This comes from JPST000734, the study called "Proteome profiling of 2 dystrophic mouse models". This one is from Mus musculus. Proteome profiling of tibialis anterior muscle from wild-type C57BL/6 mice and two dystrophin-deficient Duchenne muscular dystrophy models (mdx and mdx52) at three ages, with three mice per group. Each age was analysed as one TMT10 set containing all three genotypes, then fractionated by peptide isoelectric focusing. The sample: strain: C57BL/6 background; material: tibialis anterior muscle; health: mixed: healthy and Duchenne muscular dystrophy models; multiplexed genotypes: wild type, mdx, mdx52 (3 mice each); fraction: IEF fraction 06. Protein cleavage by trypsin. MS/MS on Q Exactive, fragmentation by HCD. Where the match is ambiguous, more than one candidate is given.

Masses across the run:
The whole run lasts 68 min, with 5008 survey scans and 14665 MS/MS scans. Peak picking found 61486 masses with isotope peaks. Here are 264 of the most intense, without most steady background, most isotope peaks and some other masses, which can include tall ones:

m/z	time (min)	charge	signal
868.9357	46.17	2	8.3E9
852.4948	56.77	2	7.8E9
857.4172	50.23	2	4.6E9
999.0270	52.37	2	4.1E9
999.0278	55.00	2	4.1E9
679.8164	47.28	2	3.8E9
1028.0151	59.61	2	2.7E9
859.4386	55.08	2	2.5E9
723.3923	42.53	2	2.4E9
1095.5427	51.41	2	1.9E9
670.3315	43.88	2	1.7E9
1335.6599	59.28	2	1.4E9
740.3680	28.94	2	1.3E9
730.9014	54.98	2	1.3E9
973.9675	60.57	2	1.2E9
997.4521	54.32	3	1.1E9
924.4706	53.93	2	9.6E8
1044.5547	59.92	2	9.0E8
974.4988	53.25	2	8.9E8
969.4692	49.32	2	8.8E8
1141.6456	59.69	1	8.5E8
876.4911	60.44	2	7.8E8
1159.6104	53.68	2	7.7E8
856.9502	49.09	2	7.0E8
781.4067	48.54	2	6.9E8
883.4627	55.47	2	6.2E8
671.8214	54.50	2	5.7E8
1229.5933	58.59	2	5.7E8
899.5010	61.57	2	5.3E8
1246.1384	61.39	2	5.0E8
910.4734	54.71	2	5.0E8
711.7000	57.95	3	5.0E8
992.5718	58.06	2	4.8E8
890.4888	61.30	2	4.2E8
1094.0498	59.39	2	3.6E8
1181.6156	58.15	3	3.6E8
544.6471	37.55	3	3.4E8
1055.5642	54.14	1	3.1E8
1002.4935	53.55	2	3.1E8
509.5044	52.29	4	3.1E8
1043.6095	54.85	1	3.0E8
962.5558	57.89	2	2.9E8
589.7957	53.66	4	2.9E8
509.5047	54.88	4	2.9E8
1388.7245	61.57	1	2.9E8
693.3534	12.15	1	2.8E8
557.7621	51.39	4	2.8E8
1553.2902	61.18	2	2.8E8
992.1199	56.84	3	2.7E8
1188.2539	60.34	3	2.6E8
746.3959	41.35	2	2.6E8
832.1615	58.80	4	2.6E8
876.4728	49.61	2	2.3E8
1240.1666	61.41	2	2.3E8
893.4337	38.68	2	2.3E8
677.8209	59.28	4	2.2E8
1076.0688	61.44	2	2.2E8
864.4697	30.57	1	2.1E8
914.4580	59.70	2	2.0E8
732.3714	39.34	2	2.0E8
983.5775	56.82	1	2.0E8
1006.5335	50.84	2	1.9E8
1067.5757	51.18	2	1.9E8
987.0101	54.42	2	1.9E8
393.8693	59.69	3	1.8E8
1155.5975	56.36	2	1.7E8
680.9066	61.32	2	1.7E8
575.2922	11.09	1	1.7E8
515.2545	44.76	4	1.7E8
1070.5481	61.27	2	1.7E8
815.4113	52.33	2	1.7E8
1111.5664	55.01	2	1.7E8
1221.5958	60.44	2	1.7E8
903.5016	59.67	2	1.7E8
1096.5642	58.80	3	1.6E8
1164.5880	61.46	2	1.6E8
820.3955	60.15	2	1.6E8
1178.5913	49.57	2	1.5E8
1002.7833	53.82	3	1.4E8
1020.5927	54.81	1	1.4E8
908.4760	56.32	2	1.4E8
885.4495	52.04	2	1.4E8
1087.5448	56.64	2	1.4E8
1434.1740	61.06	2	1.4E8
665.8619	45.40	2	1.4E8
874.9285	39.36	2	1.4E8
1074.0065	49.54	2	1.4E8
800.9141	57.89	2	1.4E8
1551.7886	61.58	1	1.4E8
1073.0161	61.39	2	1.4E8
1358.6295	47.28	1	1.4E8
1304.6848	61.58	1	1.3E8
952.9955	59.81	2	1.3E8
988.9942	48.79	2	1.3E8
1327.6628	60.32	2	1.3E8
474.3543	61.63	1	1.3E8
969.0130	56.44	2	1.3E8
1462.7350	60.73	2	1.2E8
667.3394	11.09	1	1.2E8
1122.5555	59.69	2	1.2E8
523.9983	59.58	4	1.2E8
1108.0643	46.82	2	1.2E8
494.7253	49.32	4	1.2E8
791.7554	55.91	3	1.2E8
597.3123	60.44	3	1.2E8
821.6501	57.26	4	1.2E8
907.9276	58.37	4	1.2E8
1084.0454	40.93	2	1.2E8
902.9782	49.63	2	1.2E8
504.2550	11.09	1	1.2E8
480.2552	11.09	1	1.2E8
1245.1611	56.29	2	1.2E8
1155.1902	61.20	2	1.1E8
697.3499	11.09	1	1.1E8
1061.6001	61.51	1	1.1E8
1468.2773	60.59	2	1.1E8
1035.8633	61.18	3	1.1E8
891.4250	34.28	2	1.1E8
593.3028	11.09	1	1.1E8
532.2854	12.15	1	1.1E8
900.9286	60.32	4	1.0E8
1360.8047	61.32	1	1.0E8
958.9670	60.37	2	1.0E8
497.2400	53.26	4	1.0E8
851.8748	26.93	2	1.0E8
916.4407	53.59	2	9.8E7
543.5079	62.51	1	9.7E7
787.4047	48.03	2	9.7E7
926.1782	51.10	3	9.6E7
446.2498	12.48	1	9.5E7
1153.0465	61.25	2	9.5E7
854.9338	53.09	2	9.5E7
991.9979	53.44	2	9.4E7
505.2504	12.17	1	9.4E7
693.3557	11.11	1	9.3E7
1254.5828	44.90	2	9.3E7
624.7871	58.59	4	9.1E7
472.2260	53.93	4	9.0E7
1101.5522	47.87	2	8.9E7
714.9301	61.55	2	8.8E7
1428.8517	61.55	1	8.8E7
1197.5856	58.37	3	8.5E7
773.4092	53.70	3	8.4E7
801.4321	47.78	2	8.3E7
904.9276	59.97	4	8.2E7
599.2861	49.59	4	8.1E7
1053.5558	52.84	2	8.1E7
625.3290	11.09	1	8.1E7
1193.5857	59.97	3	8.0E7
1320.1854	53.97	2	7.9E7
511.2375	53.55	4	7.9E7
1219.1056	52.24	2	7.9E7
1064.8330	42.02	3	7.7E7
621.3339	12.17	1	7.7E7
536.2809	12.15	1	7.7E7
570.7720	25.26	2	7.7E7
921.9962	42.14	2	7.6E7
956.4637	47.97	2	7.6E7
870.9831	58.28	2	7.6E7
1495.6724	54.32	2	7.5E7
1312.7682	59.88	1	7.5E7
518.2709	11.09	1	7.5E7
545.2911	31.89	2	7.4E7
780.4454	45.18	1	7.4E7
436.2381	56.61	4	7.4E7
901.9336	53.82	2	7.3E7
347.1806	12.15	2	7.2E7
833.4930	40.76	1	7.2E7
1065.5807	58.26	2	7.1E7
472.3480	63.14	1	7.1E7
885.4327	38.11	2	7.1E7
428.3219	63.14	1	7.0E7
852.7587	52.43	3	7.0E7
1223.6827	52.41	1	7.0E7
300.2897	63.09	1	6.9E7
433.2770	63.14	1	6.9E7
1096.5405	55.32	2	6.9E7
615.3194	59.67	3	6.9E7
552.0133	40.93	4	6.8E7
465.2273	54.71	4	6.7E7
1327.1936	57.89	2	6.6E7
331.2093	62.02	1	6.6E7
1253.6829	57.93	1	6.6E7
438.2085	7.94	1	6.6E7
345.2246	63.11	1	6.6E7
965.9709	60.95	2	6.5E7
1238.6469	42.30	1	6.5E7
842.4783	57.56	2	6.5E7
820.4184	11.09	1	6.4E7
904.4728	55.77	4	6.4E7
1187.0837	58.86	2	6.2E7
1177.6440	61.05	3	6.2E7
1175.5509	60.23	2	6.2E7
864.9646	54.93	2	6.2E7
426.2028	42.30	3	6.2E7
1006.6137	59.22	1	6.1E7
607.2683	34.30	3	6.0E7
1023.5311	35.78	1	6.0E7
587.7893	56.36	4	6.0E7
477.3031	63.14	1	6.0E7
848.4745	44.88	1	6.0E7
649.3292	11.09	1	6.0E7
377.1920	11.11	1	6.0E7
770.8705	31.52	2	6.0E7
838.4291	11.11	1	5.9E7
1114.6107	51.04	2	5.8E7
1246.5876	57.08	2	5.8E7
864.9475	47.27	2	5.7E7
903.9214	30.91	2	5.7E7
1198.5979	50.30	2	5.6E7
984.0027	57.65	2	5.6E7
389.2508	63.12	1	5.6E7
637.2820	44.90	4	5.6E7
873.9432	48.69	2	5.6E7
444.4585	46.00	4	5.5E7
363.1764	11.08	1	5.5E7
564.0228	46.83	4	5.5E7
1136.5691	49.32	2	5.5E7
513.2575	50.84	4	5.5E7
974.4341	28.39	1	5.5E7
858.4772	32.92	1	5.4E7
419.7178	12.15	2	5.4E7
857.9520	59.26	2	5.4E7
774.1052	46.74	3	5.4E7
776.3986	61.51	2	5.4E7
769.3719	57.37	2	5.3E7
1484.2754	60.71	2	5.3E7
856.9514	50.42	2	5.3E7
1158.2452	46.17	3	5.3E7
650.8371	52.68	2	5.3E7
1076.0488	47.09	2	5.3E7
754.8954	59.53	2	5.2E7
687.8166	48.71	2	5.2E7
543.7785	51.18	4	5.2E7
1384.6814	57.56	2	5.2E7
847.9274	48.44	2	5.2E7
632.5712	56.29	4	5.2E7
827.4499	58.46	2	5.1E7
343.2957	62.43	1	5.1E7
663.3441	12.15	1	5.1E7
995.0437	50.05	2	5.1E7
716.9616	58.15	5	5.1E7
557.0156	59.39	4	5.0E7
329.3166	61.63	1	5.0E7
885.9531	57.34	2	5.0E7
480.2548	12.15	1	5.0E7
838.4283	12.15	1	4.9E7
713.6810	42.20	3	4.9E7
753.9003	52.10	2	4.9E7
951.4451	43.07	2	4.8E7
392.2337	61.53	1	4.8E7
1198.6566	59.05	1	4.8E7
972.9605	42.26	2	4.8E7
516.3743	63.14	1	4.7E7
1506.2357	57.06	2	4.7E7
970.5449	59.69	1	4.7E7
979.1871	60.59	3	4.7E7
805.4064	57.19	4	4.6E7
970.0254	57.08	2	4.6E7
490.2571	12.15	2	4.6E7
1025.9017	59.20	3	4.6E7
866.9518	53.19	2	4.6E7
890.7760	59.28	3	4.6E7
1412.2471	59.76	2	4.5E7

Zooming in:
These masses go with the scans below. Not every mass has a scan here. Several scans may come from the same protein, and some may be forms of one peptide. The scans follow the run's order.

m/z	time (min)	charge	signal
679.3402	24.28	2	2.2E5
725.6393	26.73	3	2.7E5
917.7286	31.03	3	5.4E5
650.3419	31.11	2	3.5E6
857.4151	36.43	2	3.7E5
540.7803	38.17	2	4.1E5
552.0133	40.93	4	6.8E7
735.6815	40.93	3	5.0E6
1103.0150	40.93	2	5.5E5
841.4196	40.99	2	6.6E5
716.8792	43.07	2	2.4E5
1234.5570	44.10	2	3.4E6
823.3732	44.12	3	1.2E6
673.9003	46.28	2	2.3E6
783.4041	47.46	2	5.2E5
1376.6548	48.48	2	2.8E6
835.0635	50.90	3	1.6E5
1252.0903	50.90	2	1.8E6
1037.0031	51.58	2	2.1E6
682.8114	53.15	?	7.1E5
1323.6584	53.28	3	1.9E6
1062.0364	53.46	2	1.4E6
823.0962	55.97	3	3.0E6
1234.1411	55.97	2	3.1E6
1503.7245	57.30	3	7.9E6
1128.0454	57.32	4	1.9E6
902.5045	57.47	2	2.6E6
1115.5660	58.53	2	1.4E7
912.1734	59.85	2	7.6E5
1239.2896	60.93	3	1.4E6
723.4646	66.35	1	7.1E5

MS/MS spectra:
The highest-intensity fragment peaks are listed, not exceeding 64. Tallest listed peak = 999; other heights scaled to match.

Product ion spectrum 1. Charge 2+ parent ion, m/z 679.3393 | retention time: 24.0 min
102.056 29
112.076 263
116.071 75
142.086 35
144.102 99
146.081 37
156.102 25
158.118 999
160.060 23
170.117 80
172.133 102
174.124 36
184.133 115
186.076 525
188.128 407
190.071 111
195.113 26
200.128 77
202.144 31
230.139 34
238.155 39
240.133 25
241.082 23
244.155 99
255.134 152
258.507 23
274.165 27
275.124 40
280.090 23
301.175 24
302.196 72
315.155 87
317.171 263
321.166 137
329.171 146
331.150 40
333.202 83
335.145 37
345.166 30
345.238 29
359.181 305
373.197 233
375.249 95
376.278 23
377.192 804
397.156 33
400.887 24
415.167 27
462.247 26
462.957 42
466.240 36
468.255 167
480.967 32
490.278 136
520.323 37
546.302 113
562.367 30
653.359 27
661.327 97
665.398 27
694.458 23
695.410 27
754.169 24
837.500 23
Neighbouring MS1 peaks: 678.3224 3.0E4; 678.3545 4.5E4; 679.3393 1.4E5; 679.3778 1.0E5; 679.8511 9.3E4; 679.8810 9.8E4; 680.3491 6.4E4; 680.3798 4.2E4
Peptide call: unknown

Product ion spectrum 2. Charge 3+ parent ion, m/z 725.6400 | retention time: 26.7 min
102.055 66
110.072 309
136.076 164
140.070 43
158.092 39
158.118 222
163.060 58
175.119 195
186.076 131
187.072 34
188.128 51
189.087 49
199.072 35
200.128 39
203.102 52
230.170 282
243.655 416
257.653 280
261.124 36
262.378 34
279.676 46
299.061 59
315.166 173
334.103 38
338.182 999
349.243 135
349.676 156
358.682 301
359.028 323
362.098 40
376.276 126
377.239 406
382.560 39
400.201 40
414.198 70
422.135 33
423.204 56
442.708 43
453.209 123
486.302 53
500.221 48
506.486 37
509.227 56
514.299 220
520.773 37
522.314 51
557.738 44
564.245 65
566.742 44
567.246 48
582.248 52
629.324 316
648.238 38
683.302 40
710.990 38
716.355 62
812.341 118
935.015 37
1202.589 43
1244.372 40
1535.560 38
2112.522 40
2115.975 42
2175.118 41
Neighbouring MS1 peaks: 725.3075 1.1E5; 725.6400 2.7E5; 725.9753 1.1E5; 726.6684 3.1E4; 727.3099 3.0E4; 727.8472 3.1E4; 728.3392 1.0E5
Peptide call: (tmt)-FHDSEGDDTEETEDYR at M+1
ID confidence: secure
Alternatives: none found
Interpreted peaks:
102.055 Imm-E
110.072 Imm-H
136.076 Imm-Y
158.092 y1-NH3
175.119 y1
187.072 internal-EG
230.170 tag ion
257.653 b2 2+
315.166 b3 2+
338.182 y2
349.243 a1
349.676 b4-H2O 2+
358.682 b4 2+
377.239 b1
414.198 b5-H2O 2+
423.204 b5 2+
442.708 b6-H2O 2+
453.209 y3
486.302 a2
500.221 b7-H2O 2+
509.227 b7 2+
514.299 b2
557.738 b8-H2O 2+
564.245 y4-H2O
566.742 b8 2+
567.246 b8 2+ M+1
582.248 y4
629.324 b3
683.302 y5
716.355 b4
812.341 y6

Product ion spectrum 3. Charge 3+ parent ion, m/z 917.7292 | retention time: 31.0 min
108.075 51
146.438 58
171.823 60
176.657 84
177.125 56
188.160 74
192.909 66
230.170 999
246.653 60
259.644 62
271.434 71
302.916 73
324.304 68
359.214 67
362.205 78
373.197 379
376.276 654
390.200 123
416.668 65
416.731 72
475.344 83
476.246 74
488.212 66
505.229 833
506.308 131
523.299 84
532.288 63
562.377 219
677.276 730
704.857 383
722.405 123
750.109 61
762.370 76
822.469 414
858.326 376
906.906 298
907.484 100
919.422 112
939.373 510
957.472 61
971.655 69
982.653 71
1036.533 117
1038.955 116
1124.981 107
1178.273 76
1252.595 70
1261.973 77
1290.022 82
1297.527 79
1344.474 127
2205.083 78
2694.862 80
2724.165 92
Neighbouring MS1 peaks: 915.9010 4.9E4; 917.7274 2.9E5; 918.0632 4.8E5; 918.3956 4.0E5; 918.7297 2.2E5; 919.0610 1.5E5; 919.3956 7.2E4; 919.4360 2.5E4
Peptide call: (tmt)-C(cam)DGDFDC(cam)EDRTDEANC(cam)SVK(tmt)
ID confidence: secure
Alternatives: none found
Interpreted peaks:
230.170 tag ion
362.205 a1
376.276 y1
390.200 b1
475.344 y2
488.212 internal-DRTD
505.229 b2
562.377 y3
677.276 b4
704.857 y10 2+
722.405 y4
762.370 y11 2+
858.326 b12 2+
906.906 y13 2+
907.484 y6
939.373 b6
1036.533 y7
1252.595 y9

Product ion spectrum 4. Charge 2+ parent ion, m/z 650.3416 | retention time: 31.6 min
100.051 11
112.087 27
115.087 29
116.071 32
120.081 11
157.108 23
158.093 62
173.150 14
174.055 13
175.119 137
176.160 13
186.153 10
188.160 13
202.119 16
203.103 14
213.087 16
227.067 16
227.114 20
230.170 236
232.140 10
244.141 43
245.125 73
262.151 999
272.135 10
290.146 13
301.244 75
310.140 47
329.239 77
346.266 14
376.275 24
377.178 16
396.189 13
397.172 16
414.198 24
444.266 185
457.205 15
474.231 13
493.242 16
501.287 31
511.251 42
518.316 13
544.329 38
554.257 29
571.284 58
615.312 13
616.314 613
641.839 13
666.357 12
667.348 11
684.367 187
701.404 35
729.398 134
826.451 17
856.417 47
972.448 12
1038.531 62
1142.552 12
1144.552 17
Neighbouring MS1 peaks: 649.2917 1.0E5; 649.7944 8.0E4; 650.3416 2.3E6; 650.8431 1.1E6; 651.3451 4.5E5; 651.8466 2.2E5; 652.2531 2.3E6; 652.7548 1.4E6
Peptide call: (tmt)-VDGDLPPDSR
ID confidence: secure
Alternatives: none found
Interpreted peaks:
112.087 Imm-R-NH3
157.108 y1-H2O
158.093 y1-NH3
175.119 y1
213.087 internal-PD
230.170 tag ion
244.141 y2-H2O
245.125 y2-NH3
262.151 y2
301.244 a1
310.140 internal-PPD
329.239 b1
377.178 y3
397.172 internal-PPDS
444.266 b2
457.205 y4-NH3
474.231 y4
501.287 b3
554.257 y5-NH3
571.284 y5
616.314 b4
666.357 y6-H2O
684.367 y6
701.404 a5
729.398 b5
826.451 b6
856.417 y8
1038.531 b8

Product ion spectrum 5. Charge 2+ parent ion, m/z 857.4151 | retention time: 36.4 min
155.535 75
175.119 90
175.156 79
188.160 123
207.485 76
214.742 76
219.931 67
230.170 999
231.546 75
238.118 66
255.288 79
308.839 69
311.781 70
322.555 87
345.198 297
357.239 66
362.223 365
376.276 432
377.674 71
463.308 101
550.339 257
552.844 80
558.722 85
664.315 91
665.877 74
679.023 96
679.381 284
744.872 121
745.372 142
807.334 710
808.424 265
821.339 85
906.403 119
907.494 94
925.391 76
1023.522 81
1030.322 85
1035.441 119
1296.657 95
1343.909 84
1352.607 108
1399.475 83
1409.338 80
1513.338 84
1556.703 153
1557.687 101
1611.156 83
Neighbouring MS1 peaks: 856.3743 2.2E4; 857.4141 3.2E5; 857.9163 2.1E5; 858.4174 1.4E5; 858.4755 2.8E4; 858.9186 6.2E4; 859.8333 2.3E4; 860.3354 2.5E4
Peptide call: (tmt)-DW(diox)EDVEESSK(tmt)
ID confidence: probable
Alternatives: none found
Interpreted peaks:
230.170 tag ion
345.198 b1
376.276 y1
463.308 y2
550.339 y3
664.315 a3
679.381 y4
807.334 b4
808.424 y5
906.403 b5
907.494 y6
1035.441 b6
1352.607 y9-NH3

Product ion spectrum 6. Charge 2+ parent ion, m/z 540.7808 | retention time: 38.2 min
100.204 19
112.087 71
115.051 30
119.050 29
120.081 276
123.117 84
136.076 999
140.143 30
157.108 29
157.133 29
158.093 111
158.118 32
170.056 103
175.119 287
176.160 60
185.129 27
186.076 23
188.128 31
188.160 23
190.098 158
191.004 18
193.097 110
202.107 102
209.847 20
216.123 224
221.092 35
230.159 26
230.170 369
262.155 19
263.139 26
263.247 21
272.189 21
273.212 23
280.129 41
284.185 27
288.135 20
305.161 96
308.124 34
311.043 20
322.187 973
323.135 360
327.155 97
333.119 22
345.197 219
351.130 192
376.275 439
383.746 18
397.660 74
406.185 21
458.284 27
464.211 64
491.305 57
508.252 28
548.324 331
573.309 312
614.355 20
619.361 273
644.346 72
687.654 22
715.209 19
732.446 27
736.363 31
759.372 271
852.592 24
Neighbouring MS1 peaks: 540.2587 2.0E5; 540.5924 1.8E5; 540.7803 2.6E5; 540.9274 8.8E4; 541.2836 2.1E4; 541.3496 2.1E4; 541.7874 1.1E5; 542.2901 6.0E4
Peptide call: (tmt)-DLDADFR
ID confidence: probable
Alternatives: none found
Interpreted peaks:
112.087 Imm-R-NH3
120.081 Imm-F
157.108 y1-H2O
158.093 y1-NH3
175.119 y1
230.170 tag ion
305.161 y2-NH3
322.187 y2
345.197 b1
458.284 b2
508.252 y4
573.309 b3
644.346 b4
736.363 y6
759.372 b5

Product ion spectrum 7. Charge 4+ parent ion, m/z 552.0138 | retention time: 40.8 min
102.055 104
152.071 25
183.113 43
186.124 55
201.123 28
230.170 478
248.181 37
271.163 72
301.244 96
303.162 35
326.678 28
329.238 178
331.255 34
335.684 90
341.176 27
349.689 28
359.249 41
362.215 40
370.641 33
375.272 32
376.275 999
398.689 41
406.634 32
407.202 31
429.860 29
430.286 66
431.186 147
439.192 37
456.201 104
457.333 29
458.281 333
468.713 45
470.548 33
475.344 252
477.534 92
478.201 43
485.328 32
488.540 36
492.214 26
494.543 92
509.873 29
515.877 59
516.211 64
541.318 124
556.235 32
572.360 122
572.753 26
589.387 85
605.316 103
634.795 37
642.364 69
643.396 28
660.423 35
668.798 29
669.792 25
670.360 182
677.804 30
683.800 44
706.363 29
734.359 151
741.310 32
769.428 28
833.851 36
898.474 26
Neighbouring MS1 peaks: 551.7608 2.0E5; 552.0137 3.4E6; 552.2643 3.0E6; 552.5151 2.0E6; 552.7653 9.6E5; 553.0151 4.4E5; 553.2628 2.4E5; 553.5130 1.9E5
Peptide call: (tmt)-VEM(ox)EVEVSEDDANVK(tmt), carrying a calcium ion in place of two protons (+37.947 Da) at an undetermined site
ID confidence: probable
Alternatives: none found
Interpreted peaks:
102.055 Imm-E
230.170 tag ion
301.244 a1
329.238 b1
359.249 y1-NH3
376.275 y1
430.286 a2
456.201 y6-NH3 2+
457.333 y2-H2O
458.281 b2
475.344 y2
541.318 b3-CH4SO
572.360 y3-NH3
572.753 y8 2+
589.387 y3
605.316 b3
643.396 y4-NH3
660.423 y4
670.360 b4-CH4SO
677.804 y10-H2O 2+
706.363 a4
734.359 b4
769.428 b5-CH4SO
898.474 b6-CH4SO

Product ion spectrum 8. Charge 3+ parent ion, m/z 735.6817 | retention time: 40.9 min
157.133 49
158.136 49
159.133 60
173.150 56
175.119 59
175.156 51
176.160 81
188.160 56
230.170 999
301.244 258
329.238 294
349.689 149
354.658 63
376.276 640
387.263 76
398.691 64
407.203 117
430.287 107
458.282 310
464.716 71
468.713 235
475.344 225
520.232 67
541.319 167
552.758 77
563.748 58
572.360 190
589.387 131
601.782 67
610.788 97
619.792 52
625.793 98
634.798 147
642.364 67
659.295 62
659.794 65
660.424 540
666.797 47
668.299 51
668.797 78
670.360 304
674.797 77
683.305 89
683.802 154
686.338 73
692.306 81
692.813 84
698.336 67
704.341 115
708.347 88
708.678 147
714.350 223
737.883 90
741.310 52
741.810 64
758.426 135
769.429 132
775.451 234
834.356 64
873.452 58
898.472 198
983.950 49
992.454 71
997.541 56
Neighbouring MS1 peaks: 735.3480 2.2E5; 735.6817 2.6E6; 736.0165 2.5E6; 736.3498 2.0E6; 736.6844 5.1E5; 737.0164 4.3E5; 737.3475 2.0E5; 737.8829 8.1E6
The same neutral mass as scan 7, at another charge and at about the same time. A modification may sit on another residue here, which would move the fragments between the two sites. Shared peaks include scan 7's b1, b2, y1, y2, y3 and y4.
Peptide call: (tmt)-VEM(ox)EVEVSEDDANVK(tmt) and a calcium ion in place of two protons (+37.947 Da), position not fixed by the fragments
ID confidence: probable
Alternatives: none found
Interpreted peaks:
230.170 tag ion
301.244 a1
329.238 b1
376.276 y1
398.691 y5-NH3 2+
407.203 y5 2+
430.287 a2
458.282 b2
464.716 y6 2+
475.344 y2
520.232 y7-H2O 2+
541.319 b3-CH4SO
563.748 y8-H2O 2+
572.360 y3-NH3
589.387 y3
660.424 y4
670.360 b4-CH4SO
714.350 p-CH4SO 3+
769.429 b5-CH4SO
898.472 b6-CH4SO
997.541 b7-CH4SO

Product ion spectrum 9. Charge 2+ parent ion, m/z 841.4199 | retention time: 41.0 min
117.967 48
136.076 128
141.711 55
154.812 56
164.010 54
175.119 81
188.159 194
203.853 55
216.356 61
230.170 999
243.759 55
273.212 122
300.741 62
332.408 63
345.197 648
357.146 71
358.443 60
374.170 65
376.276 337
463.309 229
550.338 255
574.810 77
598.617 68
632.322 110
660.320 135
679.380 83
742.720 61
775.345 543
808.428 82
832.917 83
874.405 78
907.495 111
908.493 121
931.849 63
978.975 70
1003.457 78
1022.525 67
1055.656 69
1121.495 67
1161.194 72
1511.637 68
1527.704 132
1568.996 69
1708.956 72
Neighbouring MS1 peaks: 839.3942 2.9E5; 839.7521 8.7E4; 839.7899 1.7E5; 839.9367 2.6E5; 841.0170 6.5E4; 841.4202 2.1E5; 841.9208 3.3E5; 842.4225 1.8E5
Relative to scan 5, this peptide measures about 31.99 Da lighter. Recurring here: that scan's b1, y1, y2, y3, y4, y5 and y6. Moved by the same mass: scan 5's b4 to 775.345, b5 to 874.405, b6 to 1003.457.
Peptide call: (tmt)-DWEDVEESSK(tmt)
ID confidence: secure
Alternatives: none found
Interpreted peaks:
230.170 tag ion
345.197 b1
376.276 y1
463.309 y2
550.338 y3
632.322 a3
660.320 b3
679.380 y4
775.345 b4
808.428 y5
832.917 p-NH3 2+
874.405 b5
907.495 y6
908.493 y6 M+1
1003.457 b6
1022.525 y7

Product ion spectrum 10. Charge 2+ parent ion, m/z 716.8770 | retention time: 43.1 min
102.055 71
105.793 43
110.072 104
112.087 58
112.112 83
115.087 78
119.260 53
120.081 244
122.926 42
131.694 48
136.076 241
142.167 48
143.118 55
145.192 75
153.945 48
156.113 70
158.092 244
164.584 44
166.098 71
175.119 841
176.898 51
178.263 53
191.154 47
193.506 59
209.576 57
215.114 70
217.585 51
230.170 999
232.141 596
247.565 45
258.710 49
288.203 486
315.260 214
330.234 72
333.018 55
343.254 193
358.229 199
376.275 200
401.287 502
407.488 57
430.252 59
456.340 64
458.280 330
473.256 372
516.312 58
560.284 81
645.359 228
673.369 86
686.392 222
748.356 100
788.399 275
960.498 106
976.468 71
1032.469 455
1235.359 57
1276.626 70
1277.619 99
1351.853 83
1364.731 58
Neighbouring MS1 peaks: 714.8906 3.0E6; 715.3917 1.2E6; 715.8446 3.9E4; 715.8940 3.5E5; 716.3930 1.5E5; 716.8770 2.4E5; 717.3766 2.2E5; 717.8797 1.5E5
Peptide call: (tmt)-QN(deam)SLDEDLIR
ID confidence: secure
Alternatives: none found
Interpreted peaks:
102.055 Imm-E
112.087 Imm-R-NH3
158.092 y1-NH3
175.119 y1
230.170 tag ion
288.203 y2
330.234 a1
358.229 b1
401.287 y3
473.256 b2
516.312 y4
560.284 b3
645.359 y5
673.369 b4
788.399 b5
960.498 y8
1032.469 b7

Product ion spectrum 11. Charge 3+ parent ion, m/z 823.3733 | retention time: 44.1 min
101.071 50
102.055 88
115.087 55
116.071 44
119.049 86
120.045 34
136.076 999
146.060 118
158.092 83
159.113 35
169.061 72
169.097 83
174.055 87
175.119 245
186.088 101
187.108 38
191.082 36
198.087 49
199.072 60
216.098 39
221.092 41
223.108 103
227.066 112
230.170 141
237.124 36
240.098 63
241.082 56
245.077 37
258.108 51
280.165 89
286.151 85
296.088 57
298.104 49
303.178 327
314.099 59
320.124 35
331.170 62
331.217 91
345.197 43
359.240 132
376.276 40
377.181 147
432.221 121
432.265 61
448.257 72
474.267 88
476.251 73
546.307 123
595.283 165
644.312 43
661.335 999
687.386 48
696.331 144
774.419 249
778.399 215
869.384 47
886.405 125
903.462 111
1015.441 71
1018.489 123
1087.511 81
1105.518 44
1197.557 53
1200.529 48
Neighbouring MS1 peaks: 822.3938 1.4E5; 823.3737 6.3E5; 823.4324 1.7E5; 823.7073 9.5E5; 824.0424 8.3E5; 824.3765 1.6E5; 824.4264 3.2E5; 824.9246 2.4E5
Peptide call: (tmt)-TTNDLEDSYGQEW(kyn)TYEQR
ID confidence: probable
Alternatives: none found
Interpreted peaks:
101.071 Imm-Q
102.055 Imm-E
136.076 Imm-Y
158.092 y1-NH3
175.119 y1
186.088 internal-GQ
198.087 internal-TN-H2O
216.098 internal-TN
221.092 internal-YG
227.066 internal-ED-H2O
230.170 tag ion
240.098 internal-QE-H2O
245.077 internal-ED
258.108 internal-QE
286.151 y2-NH3
303.178 y2
320.124 internal-EW(kyn)
331.217 b1
432.221 y3
432.265 b2
546.307 b3
595.283 y4
644.312 b4-NH3
661.335 b4
696.331 y5
774.419 b5
869.384 y6-NH3
886.405 y6
903.462 b6
1015.441 y7
1018.489 b7
1087.511 b8-H2O
1105.518 b8
1200.529 y9

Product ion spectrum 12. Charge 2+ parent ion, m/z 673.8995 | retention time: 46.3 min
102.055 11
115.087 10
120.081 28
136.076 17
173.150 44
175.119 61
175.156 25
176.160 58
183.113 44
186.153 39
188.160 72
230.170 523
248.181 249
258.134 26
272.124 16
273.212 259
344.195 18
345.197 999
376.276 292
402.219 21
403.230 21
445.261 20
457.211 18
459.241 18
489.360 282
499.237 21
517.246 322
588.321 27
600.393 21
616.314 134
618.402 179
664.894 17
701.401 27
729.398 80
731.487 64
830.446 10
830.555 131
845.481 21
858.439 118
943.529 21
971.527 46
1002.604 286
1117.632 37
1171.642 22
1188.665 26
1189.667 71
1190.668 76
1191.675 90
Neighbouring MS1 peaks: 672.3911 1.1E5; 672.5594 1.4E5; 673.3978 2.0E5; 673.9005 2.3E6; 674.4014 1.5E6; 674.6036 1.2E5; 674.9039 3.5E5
Peptide call: (tmt)-N(deam)GDVIELK(tmt)
ID confidence: secure
Alternatives: none found
Interpreted peaks:
102.055 Imm-E
230.170 tag ion
272.124 internal-GDV
345.197 b1
376.276 y1
402.219 b2
489.360 y2
499.237 b3-H2O
517.246 b3
588.321 a4
600.393 y3-H2O
616.314 b4
618.402 y3
664.894 p-H2O 2+
701.401 a5
729.398 b5
731.487 y4
830.446 a6
830.555 y5
858.439 b6
943.529 a7
971.527 b7
1002.604 y7

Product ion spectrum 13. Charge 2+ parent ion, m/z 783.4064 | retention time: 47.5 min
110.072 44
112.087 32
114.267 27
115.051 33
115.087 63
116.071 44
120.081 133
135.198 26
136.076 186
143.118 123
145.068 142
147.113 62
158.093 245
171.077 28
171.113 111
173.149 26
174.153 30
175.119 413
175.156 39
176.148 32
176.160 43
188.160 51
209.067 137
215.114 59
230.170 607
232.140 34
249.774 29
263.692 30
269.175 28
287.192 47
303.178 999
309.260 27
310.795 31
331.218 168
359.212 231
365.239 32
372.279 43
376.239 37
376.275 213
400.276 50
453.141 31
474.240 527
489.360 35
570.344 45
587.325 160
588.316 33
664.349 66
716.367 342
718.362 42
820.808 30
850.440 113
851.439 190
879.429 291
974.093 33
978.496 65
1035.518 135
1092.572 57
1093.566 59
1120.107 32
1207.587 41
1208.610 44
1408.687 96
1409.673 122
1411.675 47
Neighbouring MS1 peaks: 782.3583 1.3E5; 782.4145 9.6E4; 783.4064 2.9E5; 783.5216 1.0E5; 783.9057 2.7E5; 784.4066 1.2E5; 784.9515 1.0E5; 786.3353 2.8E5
Peptide call: (tmt)-EDLEYVGLDAGR
ID confidence: secure
Alternatives: none found
Interpreted peaks:
112.087 Imm-R-NH3
136.076 Imm-Y
143.118 internal-GL-CO
158.093 y1-NH3
171.113 internal-GL
175.119 y1
215.114 y2-NH3
230.170 tag ion
232.140 y2
303.178 y3
331.218 a1
359.212 b1
474.240 b2
587.325 b3
716.367 b4
850.440 y8
851.439 a5
879.429 b5
978.496 b6
1035.518 b7
1092.572 y10
1093.566 y10 M+1
1207.587 y11

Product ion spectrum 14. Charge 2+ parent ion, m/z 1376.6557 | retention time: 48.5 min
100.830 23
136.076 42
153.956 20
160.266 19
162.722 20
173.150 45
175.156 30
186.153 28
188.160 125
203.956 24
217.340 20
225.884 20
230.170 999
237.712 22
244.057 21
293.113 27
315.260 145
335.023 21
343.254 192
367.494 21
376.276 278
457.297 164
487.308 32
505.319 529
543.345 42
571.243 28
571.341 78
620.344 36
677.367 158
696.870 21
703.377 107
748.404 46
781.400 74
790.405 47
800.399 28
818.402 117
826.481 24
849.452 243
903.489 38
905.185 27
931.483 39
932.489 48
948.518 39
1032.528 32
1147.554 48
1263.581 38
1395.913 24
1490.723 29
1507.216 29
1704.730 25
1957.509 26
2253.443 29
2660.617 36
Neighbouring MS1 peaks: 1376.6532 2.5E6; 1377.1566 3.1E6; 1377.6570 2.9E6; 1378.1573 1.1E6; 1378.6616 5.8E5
Peptide call: (tmt)-INNC(cam)SLTDDSEYYVTAGDEK(tmt)
ID confidence: secure
Alternatives: none found
Interpreted peaks:
136.076 Imm-Y
230.170 tag ion
293.113 internal-EY
315.260 a1
343.254 b1
376.276 y1
457.297 b2
487.308 y2-H2O
505.319 y2
543.345 a3
571.341 b3
620.344 y3
677.367 y4
748.404 y5
790.405 a5
800.399 b5-H2O
818.402 b5
849.452 y6
903.489 a6
931.483 b6
948.518 y7
1032.528 b7
1147.554 b8
1490.723 y11

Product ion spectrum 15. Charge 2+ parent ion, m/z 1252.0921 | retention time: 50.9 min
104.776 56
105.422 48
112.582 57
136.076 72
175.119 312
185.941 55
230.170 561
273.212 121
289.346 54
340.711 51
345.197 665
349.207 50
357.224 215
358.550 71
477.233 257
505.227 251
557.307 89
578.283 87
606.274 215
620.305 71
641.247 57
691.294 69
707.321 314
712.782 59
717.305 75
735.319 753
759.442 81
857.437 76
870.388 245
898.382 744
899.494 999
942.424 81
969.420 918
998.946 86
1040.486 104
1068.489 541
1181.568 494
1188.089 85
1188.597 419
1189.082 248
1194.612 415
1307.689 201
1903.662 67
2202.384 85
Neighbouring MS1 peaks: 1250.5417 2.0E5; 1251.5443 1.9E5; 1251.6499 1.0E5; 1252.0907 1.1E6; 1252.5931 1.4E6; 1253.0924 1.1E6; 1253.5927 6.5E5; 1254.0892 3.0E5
Peptide call: (tmt)-DC(cam)TEYAVLPM(ox)DGATLAEVM(ox)R
ID confidence: probable
Alternatives: none found
Interpreted peaks:
136.076 Imm-Y
175.119 y1
230.170 tag ion
345.197 b1
357.224 y3-CH4SO
477.233 a2
505.227 b2
557.307 y5-CH4SO
578.283 a3
606.274 b3
707.321 a4
717.305 b4-H2O
735.319 b4
870.388 a5
898.382 b5
899.494 y9-CH4SO
969.420 b6
1040.486 a7
1068.489 b7
1181.568 b8

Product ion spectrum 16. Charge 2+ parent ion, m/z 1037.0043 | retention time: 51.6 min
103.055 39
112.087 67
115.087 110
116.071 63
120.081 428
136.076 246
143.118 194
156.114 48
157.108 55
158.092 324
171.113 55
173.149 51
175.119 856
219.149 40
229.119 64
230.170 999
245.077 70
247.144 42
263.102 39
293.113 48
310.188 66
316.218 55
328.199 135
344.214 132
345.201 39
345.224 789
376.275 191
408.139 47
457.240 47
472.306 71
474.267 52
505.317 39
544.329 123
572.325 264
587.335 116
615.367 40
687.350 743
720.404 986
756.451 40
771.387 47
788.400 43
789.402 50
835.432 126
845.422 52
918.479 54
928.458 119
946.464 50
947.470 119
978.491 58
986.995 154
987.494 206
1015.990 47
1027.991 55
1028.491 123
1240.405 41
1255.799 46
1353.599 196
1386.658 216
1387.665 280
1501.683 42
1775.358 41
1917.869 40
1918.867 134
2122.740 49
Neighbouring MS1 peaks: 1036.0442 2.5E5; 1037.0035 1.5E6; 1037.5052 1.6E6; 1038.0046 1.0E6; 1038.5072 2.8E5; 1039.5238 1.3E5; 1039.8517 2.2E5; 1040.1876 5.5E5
Peptide call: (tmt)-NK(succ)DTGTYEDFVEGLR
ID confidence: probable
Alternatives: none found
Interpreted peaks:
112.087 Imm-R-NH3
120.081 Imm-F
136.076 Imm-Y
143.118 internal-GL-CO
157.108 y1-H2O
158.092 y1-NH3
171.113 internal-GL
175.119 y1
219.149 internal-FV-CO
229.119 internal-VE
230.170 tag ion
245.077 internal-ED
247.144 internal-FV
263.102 internal-DF
293.113 internal-YE
316.218 a1
328.199 y3-NH3
344.214 b1
345.224 y3
408.139 internal-YED
457.240 y4-NH3
474.267 y4
544.329 a2
572.325 b2
687.350 b3
720.404 y6
788.400 b4
835.432 y7
845.422 b5
918.479 a6
928.458 b6-H2O
946.464 b6
1027.991 p-H2O 2+
1028.491 p-NH3 2+
1353.599 b9
1386.658 y12
1387.665 y12 M+1
1501.683 y13

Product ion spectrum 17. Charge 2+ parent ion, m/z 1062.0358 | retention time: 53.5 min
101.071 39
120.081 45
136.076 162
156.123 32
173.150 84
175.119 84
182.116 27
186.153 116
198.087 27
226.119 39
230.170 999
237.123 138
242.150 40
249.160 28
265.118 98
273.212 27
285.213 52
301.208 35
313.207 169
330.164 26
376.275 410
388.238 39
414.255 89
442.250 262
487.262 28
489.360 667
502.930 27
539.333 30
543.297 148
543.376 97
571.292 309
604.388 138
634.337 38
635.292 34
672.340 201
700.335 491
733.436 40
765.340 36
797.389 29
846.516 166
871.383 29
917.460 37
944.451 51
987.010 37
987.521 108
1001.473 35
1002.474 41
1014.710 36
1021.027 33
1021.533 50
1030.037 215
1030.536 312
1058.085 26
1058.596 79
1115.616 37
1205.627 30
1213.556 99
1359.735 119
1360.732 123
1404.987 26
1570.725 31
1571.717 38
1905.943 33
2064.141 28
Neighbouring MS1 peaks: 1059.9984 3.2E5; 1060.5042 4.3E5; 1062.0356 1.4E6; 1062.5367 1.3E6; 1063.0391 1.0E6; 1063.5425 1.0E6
Peptide call: (tmt)-M(ox)EEEPFGPDLEDLK(tmt)
ID confidence: secure
Alternatives: none found
Interpreted peaks:
120.081 Imm-F
230.170 tag ion
376.275 y1
442.250 b2-CH4SO
489.360 y2
571.292 b3-CH4SO
604.388 y3
635.292 b3
700.335 b4-CH4SO
733.436 y4
797.389 b5-CH4SO
846.516 y5
1001.473 b7-CH4SO
1002.474 b7-CH4SO M+1
1030.037 p-CH4SO 2+
1030.536 p-CH4SO 2+ M+1
1058.596 y7
1115.616 y8
1213.556 b9-CH4SO
1359.735 y10
1360.732 y10 M+1

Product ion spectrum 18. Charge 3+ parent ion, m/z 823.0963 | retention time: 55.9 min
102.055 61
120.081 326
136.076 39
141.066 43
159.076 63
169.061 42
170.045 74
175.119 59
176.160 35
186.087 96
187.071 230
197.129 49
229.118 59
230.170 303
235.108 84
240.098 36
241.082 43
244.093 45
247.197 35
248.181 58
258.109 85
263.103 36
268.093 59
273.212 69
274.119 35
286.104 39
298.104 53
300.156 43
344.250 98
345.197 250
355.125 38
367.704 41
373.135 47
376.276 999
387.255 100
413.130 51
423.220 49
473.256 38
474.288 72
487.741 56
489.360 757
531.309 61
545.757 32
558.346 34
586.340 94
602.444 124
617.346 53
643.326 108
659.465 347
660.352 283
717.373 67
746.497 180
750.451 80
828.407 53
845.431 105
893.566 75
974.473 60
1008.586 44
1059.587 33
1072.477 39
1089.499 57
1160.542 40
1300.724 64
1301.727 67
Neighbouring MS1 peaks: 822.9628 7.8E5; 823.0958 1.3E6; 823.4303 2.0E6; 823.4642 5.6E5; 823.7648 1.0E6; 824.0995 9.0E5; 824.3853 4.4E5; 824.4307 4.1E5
Peptide call: (tmt)-R(cit)SGEGQEDAGELDFSGLLK(tmt)
ID confidence: probable
Alternatives: none found
Interpreted peaks:
102.055 Imm-E
120.081 Imm-F
159.076 internal-GE-CO
169.061 internal-GE-H2O
186.087 internal-GQ
187.071 internal-GE
229.118 internal-LD
230.170 tag ion
235.108 internal-FS
240.098 internal-QE-H2O
244.093 internal-GEG
258.109 internal-QE
263.103 internal-DF
300.156 internal-GEL
355.125 internal-QED-H2O
373.135 internal-QED
376.276 y1
387.255 b1
423.220 b6 2+
474.288 b2
487.741 b7 2+
489.360 y2
531.309 b3
602.444 y3
617.346 y9-NH3 2+
643.326 b4-NH3
659.465 y4
660.352 b4
717.373 b5
746.497 y5
828.407 b6-NH3
845.431 b6
893.566 y6
974.473 b7
1008.586 y7
1072.477 b8-NH3
1089.499 b8
1160.542 b9

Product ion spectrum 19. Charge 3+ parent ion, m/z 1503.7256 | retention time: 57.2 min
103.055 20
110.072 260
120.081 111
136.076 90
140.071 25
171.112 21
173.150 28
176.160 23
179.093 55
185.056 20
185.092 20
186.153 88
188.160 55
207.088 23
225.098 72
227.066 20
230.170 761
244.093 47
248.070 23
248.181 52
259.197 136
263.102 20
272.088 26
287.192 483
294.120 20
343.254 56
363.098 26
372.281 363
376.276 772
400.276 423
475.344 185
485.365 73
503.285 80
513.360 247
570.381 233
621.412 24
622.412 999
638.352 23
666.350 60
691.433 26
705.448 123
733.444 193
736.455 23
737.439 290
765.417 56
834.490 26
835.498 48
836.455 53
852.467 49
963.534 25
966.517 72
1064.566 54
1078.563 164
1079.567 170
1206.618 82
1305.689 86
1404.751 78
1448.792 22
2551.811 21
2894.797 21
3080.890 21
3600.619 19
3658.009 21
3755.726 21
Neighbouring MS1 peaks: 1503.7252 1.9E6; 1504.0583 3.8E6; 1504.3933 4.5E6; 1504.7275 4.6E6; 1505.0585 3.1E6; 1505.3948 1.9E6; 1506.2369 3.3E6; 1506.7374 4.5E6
Peptide call: (tmt)-GILGYTEDQVVSC(cam)DFNSNSHSSTFDAGAGIALNDN(deam)FVK(tmt)
ID confidence: probable
Alternatives: none found
Interpreted peaks:
110.072 Imm-H
120.081 Imm-F
136.076 Imm-Y
171.112 internal-LG
207.088 internal-SH-H2O
225.098 internal-SH
230.170 tag ion
244.093 internal-DQ
248.070 internal-SC(cam)
259.197 a1
263.102 internal-DF
287.192 b1
363.098 internal-SC(cam)D
372.281 a2
376.276 y1
400.276 b2
475.344 y2
485.365 a3
513.360 b3
570.381 b4
622.412 y3
705.448 a5
733.444 b5
737.439 y4
834.490 b6
852.467 y5
963.534 b7
966.517 y6
1078.563 b8
1079.567 b8 M+1
1206.618 b9
1305.689 b10
1404.751 b11
1448.792 y12
3755.726 b34-NH3

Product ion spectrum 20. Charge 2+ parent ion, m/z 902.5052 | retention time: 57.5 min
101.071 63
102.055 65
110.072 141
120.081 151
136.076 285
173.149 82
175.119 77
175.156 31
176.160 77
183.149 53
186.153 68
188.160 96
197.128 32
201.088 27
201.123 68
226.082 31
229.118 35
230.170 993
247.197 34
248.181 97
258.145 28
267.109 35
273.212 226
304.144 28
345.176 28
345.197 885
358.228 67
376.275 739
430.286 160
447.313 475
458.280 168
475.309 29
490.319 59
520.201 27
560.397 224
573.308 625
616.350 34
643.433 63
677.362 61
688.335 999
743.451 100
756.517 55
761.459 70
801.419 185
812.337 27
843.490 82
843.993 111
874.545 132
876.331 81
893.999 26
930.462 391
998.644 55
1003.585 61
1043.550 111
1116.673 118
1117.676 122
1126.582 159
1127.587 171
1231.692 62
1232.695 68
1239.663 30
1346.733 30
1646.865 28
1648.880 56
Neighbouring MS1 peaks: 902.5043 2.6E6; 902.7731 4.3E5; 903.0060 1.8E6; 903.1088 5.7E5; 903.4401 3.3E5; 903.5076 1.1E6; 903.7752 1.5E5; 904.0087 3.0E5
Peptide call: (tmt)-DVEDLQ(deam)RDK(tmt)AR
ID confidence: probable
Alternatives: none found
Interpreted peaks:
102.055 Imm-E
175.119 y1
230.170 tag ion
345.197 b1
573.308 b3
616.350 y8 2+
688.335 b4
801.419 b5
874.545 y5
930.462 b6
1003.585 y6
1116.673 y7
1117.676 y7 M+1
1231.692 y8
1232.695 y8 M+1

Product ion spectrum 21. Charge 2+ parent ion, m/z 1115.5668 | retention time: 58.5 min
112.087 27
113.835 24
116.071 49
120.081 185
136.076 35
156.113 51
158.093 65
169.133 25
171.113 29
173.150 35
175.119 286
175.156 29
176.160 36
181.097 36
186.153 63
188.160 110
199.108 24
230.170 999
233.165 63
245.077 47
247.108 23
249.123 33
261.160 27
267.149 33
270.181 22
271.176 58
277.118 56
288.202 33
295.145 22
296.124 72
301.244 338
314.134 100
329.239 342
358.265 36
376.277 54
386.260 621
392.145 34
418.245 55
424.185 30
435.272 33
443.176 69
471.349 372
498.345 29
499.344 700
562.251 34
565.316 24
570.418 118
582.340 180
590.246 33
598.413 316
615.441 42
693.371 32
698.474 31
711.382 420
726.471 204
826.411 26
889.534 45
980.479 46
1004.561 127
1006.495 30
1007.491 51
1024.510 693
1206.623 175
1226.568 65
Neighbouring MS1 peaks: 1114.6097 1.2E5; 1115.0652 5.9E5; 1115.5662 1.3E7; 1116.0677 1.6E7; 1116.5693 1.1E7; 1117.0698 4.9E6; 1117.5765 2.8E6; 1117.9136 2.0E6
Peptide call: (tmt)-VGLVQYN(deam)SDPTDEFFLR
ID confidence: secure
Alternatives: none found
Interpreted peaks:
112.087 Imm-R-NH3
120.081 Imm-F
136.076 Imm-Y
158.093 y1-NH3
171.113 internal-GL
175.119 y1
181.097 internal-PT-H2O
199.108 internal-PT
230.170 tag ion
233.165 internal-FL-CO
245.077 internal-DE
249.123 internal-EF-CO
261.160 internal-FL
267.149 internal-FF-CO
270.181 internal-GLV
271.176 y2-NH3
277.118 internal-EF
288.202 y2
295.145 internal-FF
296.124 internal-DPT-H2O
301.244 a1
314.134 internal-DPT
329.239 b1
358.265 a2
386.260 b2
392.145 internal-DEF
418.245 y3-NH3
424.185 internal-EFF
435.272 y3
443.176 internal-PTDE
471.349 a3
499.344 b3
565.316 y4-NH3
570.418 a4
582.340 y4
590.246 internal-PTDEF
598.413 b4
693.371 y5-H2O
698.474 a5
711.382 y5
726.471 b5
826.411 y6
889.534 b6
1004.561 b7
1006.495 y8-H2O
1007.491 y8-NH3
1024.510 y8
1206.623 b9
1226.568 y10

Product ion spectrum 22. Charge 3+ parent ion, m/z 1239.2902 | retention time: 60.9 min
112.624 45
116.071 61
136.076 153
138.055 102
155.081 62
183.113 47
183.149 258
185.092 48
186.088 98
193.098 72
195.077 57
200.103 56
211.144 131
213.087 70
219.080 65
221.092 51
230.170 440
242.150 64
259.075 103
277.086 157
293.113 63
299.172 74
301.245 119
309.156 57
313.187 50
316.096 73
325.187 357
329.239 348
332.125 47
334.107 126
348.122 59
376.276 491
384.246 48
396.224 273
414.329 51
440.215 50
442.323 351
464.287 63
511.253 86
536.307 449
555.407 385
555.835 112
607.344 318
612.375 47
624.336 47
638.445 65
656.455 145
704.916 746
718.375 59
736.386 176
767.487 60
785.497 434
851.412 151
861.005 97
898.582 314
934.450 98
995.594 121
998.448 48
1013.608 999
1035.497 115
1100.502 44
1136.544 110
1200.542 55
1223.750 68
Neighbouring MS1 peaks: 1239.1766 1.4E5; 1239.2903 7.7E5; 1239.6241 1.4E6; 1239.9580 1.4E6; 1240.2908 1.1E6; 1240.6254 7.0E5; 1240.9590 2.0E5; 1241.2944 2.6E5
Peptide call: (tmt)-VIITEIDPINALQAAM(ox)EGYEVTTM(ox)DEAC(cam)K(tmt)
ID confidence: secure
Alternatives: none found
Interpreted peaks:
136.076 Imm-Y
183.149 internal-PI-CO
185.092 internal-DP-CO
186.088 internal-NA
193.098 internal-GY-CO
200.103 internal-QA
211.144 internal-PI
213.087 internal-DP
219.080 internal-AM(ox)
221.092 internal-GY
230.170 tag ion
242.150 internal-LQ
259.075 internal-M(ox)E-H2O
277.086 internal-M(ox)E
293.113 internal-YE
299.172 internal-INA
301.245 a1
313.187 internal-ALQ
316.096 internal-M(ox)EG-H2O
325.187 internal-PIN
329.239 b1
334.107 internal-M(ox)EG
348.122 internal-AM(ox)E
376.276 y1
396.224 internal-PINA
414.329 a2
440.215 internal-DPIN
442.323 b2
536.307 y2
555.407 b3
607.344 y3
638.445 b4-H2O
656.455 b4
718.375 y4-H2O
736.386 y4
767.487 b5-H2O
785.497 b5
851.412 y5
898.582 b6
934.450 y6-CH4SO
995.594 b7-H2O
998.448 y6
1013.608 b7
1035.497 y7-CH4SO
1136.544 y8-CH4SO
1200.542 y8
1223.750 b9

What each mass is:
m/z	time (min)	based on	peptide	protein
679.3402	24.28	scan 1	unlabelled	-
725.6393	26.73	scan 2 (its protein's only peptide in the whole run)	(tmt)-FHDSEGDDTEETEDYR at M+1	Bclaf1 (rests on one peptide)
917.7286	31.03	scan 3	(tmt)-C(cam)DGDFDC(cam)EDRTDEANC(cam)SVK(tmt)	Hspg2
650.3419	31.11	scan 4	(tmt)-VDGDLPPDSR	Hspg2
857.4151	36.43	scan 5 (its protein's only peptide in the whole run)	(tmt)-DW(diox)EDVEESSK(tmt)	Styxl2 (rests on one peptide)
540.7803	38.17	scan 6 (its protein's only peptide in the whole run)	(tmt)-DLDADFR	Sacs (rests on one peptide)
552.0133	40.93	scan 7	(tmt)-VEM(ox)EVEVSEDDANVK(tmt) with a calcium ion in place of two protons (+37.947 Da) (unlocalised)	Mybpc1
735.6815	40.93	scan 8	(tmt)-VEM(ox)EVEVSEDDANVK(tmt), carrying a calcium ion in place of two protons (+37.947 Da) at an undetermined site	Mybpc1
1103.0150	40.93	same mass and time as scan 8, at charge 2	(tmt)-VEM(ox)EVEVSEDDANVK(tmt) with a calcium ion in place of two protons (+37.947 Da) (unlocalised)	Mybpc1
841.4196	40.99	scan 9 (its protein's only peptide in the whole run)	(tmt)-DWEDVEESSK(tmt)	Styxl2 (rests on one peptide)
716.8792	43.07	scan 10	(tmt)-QN(deam)SLDEDLIR	Uba1
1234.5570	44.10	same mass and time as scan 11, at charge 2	(tmt)-TTNDLEDSYGQEW(kyn)TYEQR	Atp1a2
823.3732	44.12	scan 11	(tmt)-TTNDLEDSYGQEW(kyn)TYEQR	Atp1a2
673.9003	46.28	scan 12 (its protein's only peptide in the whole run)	(tmt)-N(deam)GDVIELK(tmt)	Ptpn11 (rests on one peptide)
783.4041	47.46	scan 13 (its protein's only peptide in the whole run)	(tmt)-EDLEYVGLDAGR	Clasp1 (rests on one peptide)
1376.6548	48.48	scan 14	(tmt)-INNC(cam)SLTDDSEYYVTAGDEK(tmt)	Mybpc1
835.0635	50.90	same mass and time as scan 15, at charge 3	(tmt)-DC(cam)TEYAVLPM(ox)DGATLAEVM(ox)R	Cluh
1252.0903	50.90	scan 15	(tmt)-DC(cam)TEYAVLPM(ox)DGATLAEVM(ox)R	Cluh
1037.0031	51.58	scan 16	(tmt)-NK(succ)DTGTYEDFVEGLR	Myl3
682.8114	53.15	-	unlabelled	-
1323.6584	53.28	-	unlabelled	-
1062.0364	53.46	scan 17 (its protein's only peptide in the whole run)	(tmt)-M(ox)EEEPFGPDLEDLK(tmt)	Dmd (rests on one peptide)
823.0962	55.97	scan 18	(tmt)-R(cit)SGEGQEDAGELDFSGLLK(tmt)	Mybpc1
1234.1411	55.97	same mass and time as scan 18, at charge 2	(tmt)-R(cit)SGEGQEDAGELDFSGLLK(tmt)	Mybpc1
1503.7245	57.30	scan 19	(tmt)-GILGYTEDQVVSC(cam)DFNSNSHSSTFDAGAGIALNDN(deam)FVK(tmt)	Gapdh
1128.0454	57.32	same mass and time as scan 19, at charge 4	(tmt)-GILGYTEDQVVSC(cam)DFNSNSHSSTFDAGAGIALNDN(deam)FVK(tmt)	Gapdh
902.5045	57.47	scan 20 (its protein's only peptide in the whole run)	(tmt)-DVEDLQ(deam)RDK(tmt)AR	Nfe2l1 (rests on one peptide)
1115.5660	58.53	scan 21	(tmt)-VGLVQYN(deam)SDPTDEFFLR	Col6a3
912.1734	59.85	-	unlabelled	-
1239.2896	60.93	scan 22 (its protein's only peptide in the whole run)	(tmt)-VIITEIDPINALQAAM(ox)EGYEVTTM(ox)DEAC(cam)K(tmt)	Ahcy (rests on one peptide)
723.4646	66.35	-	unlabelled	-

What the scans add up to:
- Scans 3 and 4: 2 peptides of Basement membrane-specific heparan sulfate proteoglycan core protein (Hspg2, Q05793). These scans cover residues 344-362 and 2932-2941 of its 3707 residues.
- Scans 7, 8, 14 and 18: 3 peptides of Myosin-binding protein C, slow-type (Mybpc1, Q6P6L5). These scans cover residues 178-196, 312-331 and 360-374 of its 1124 residues.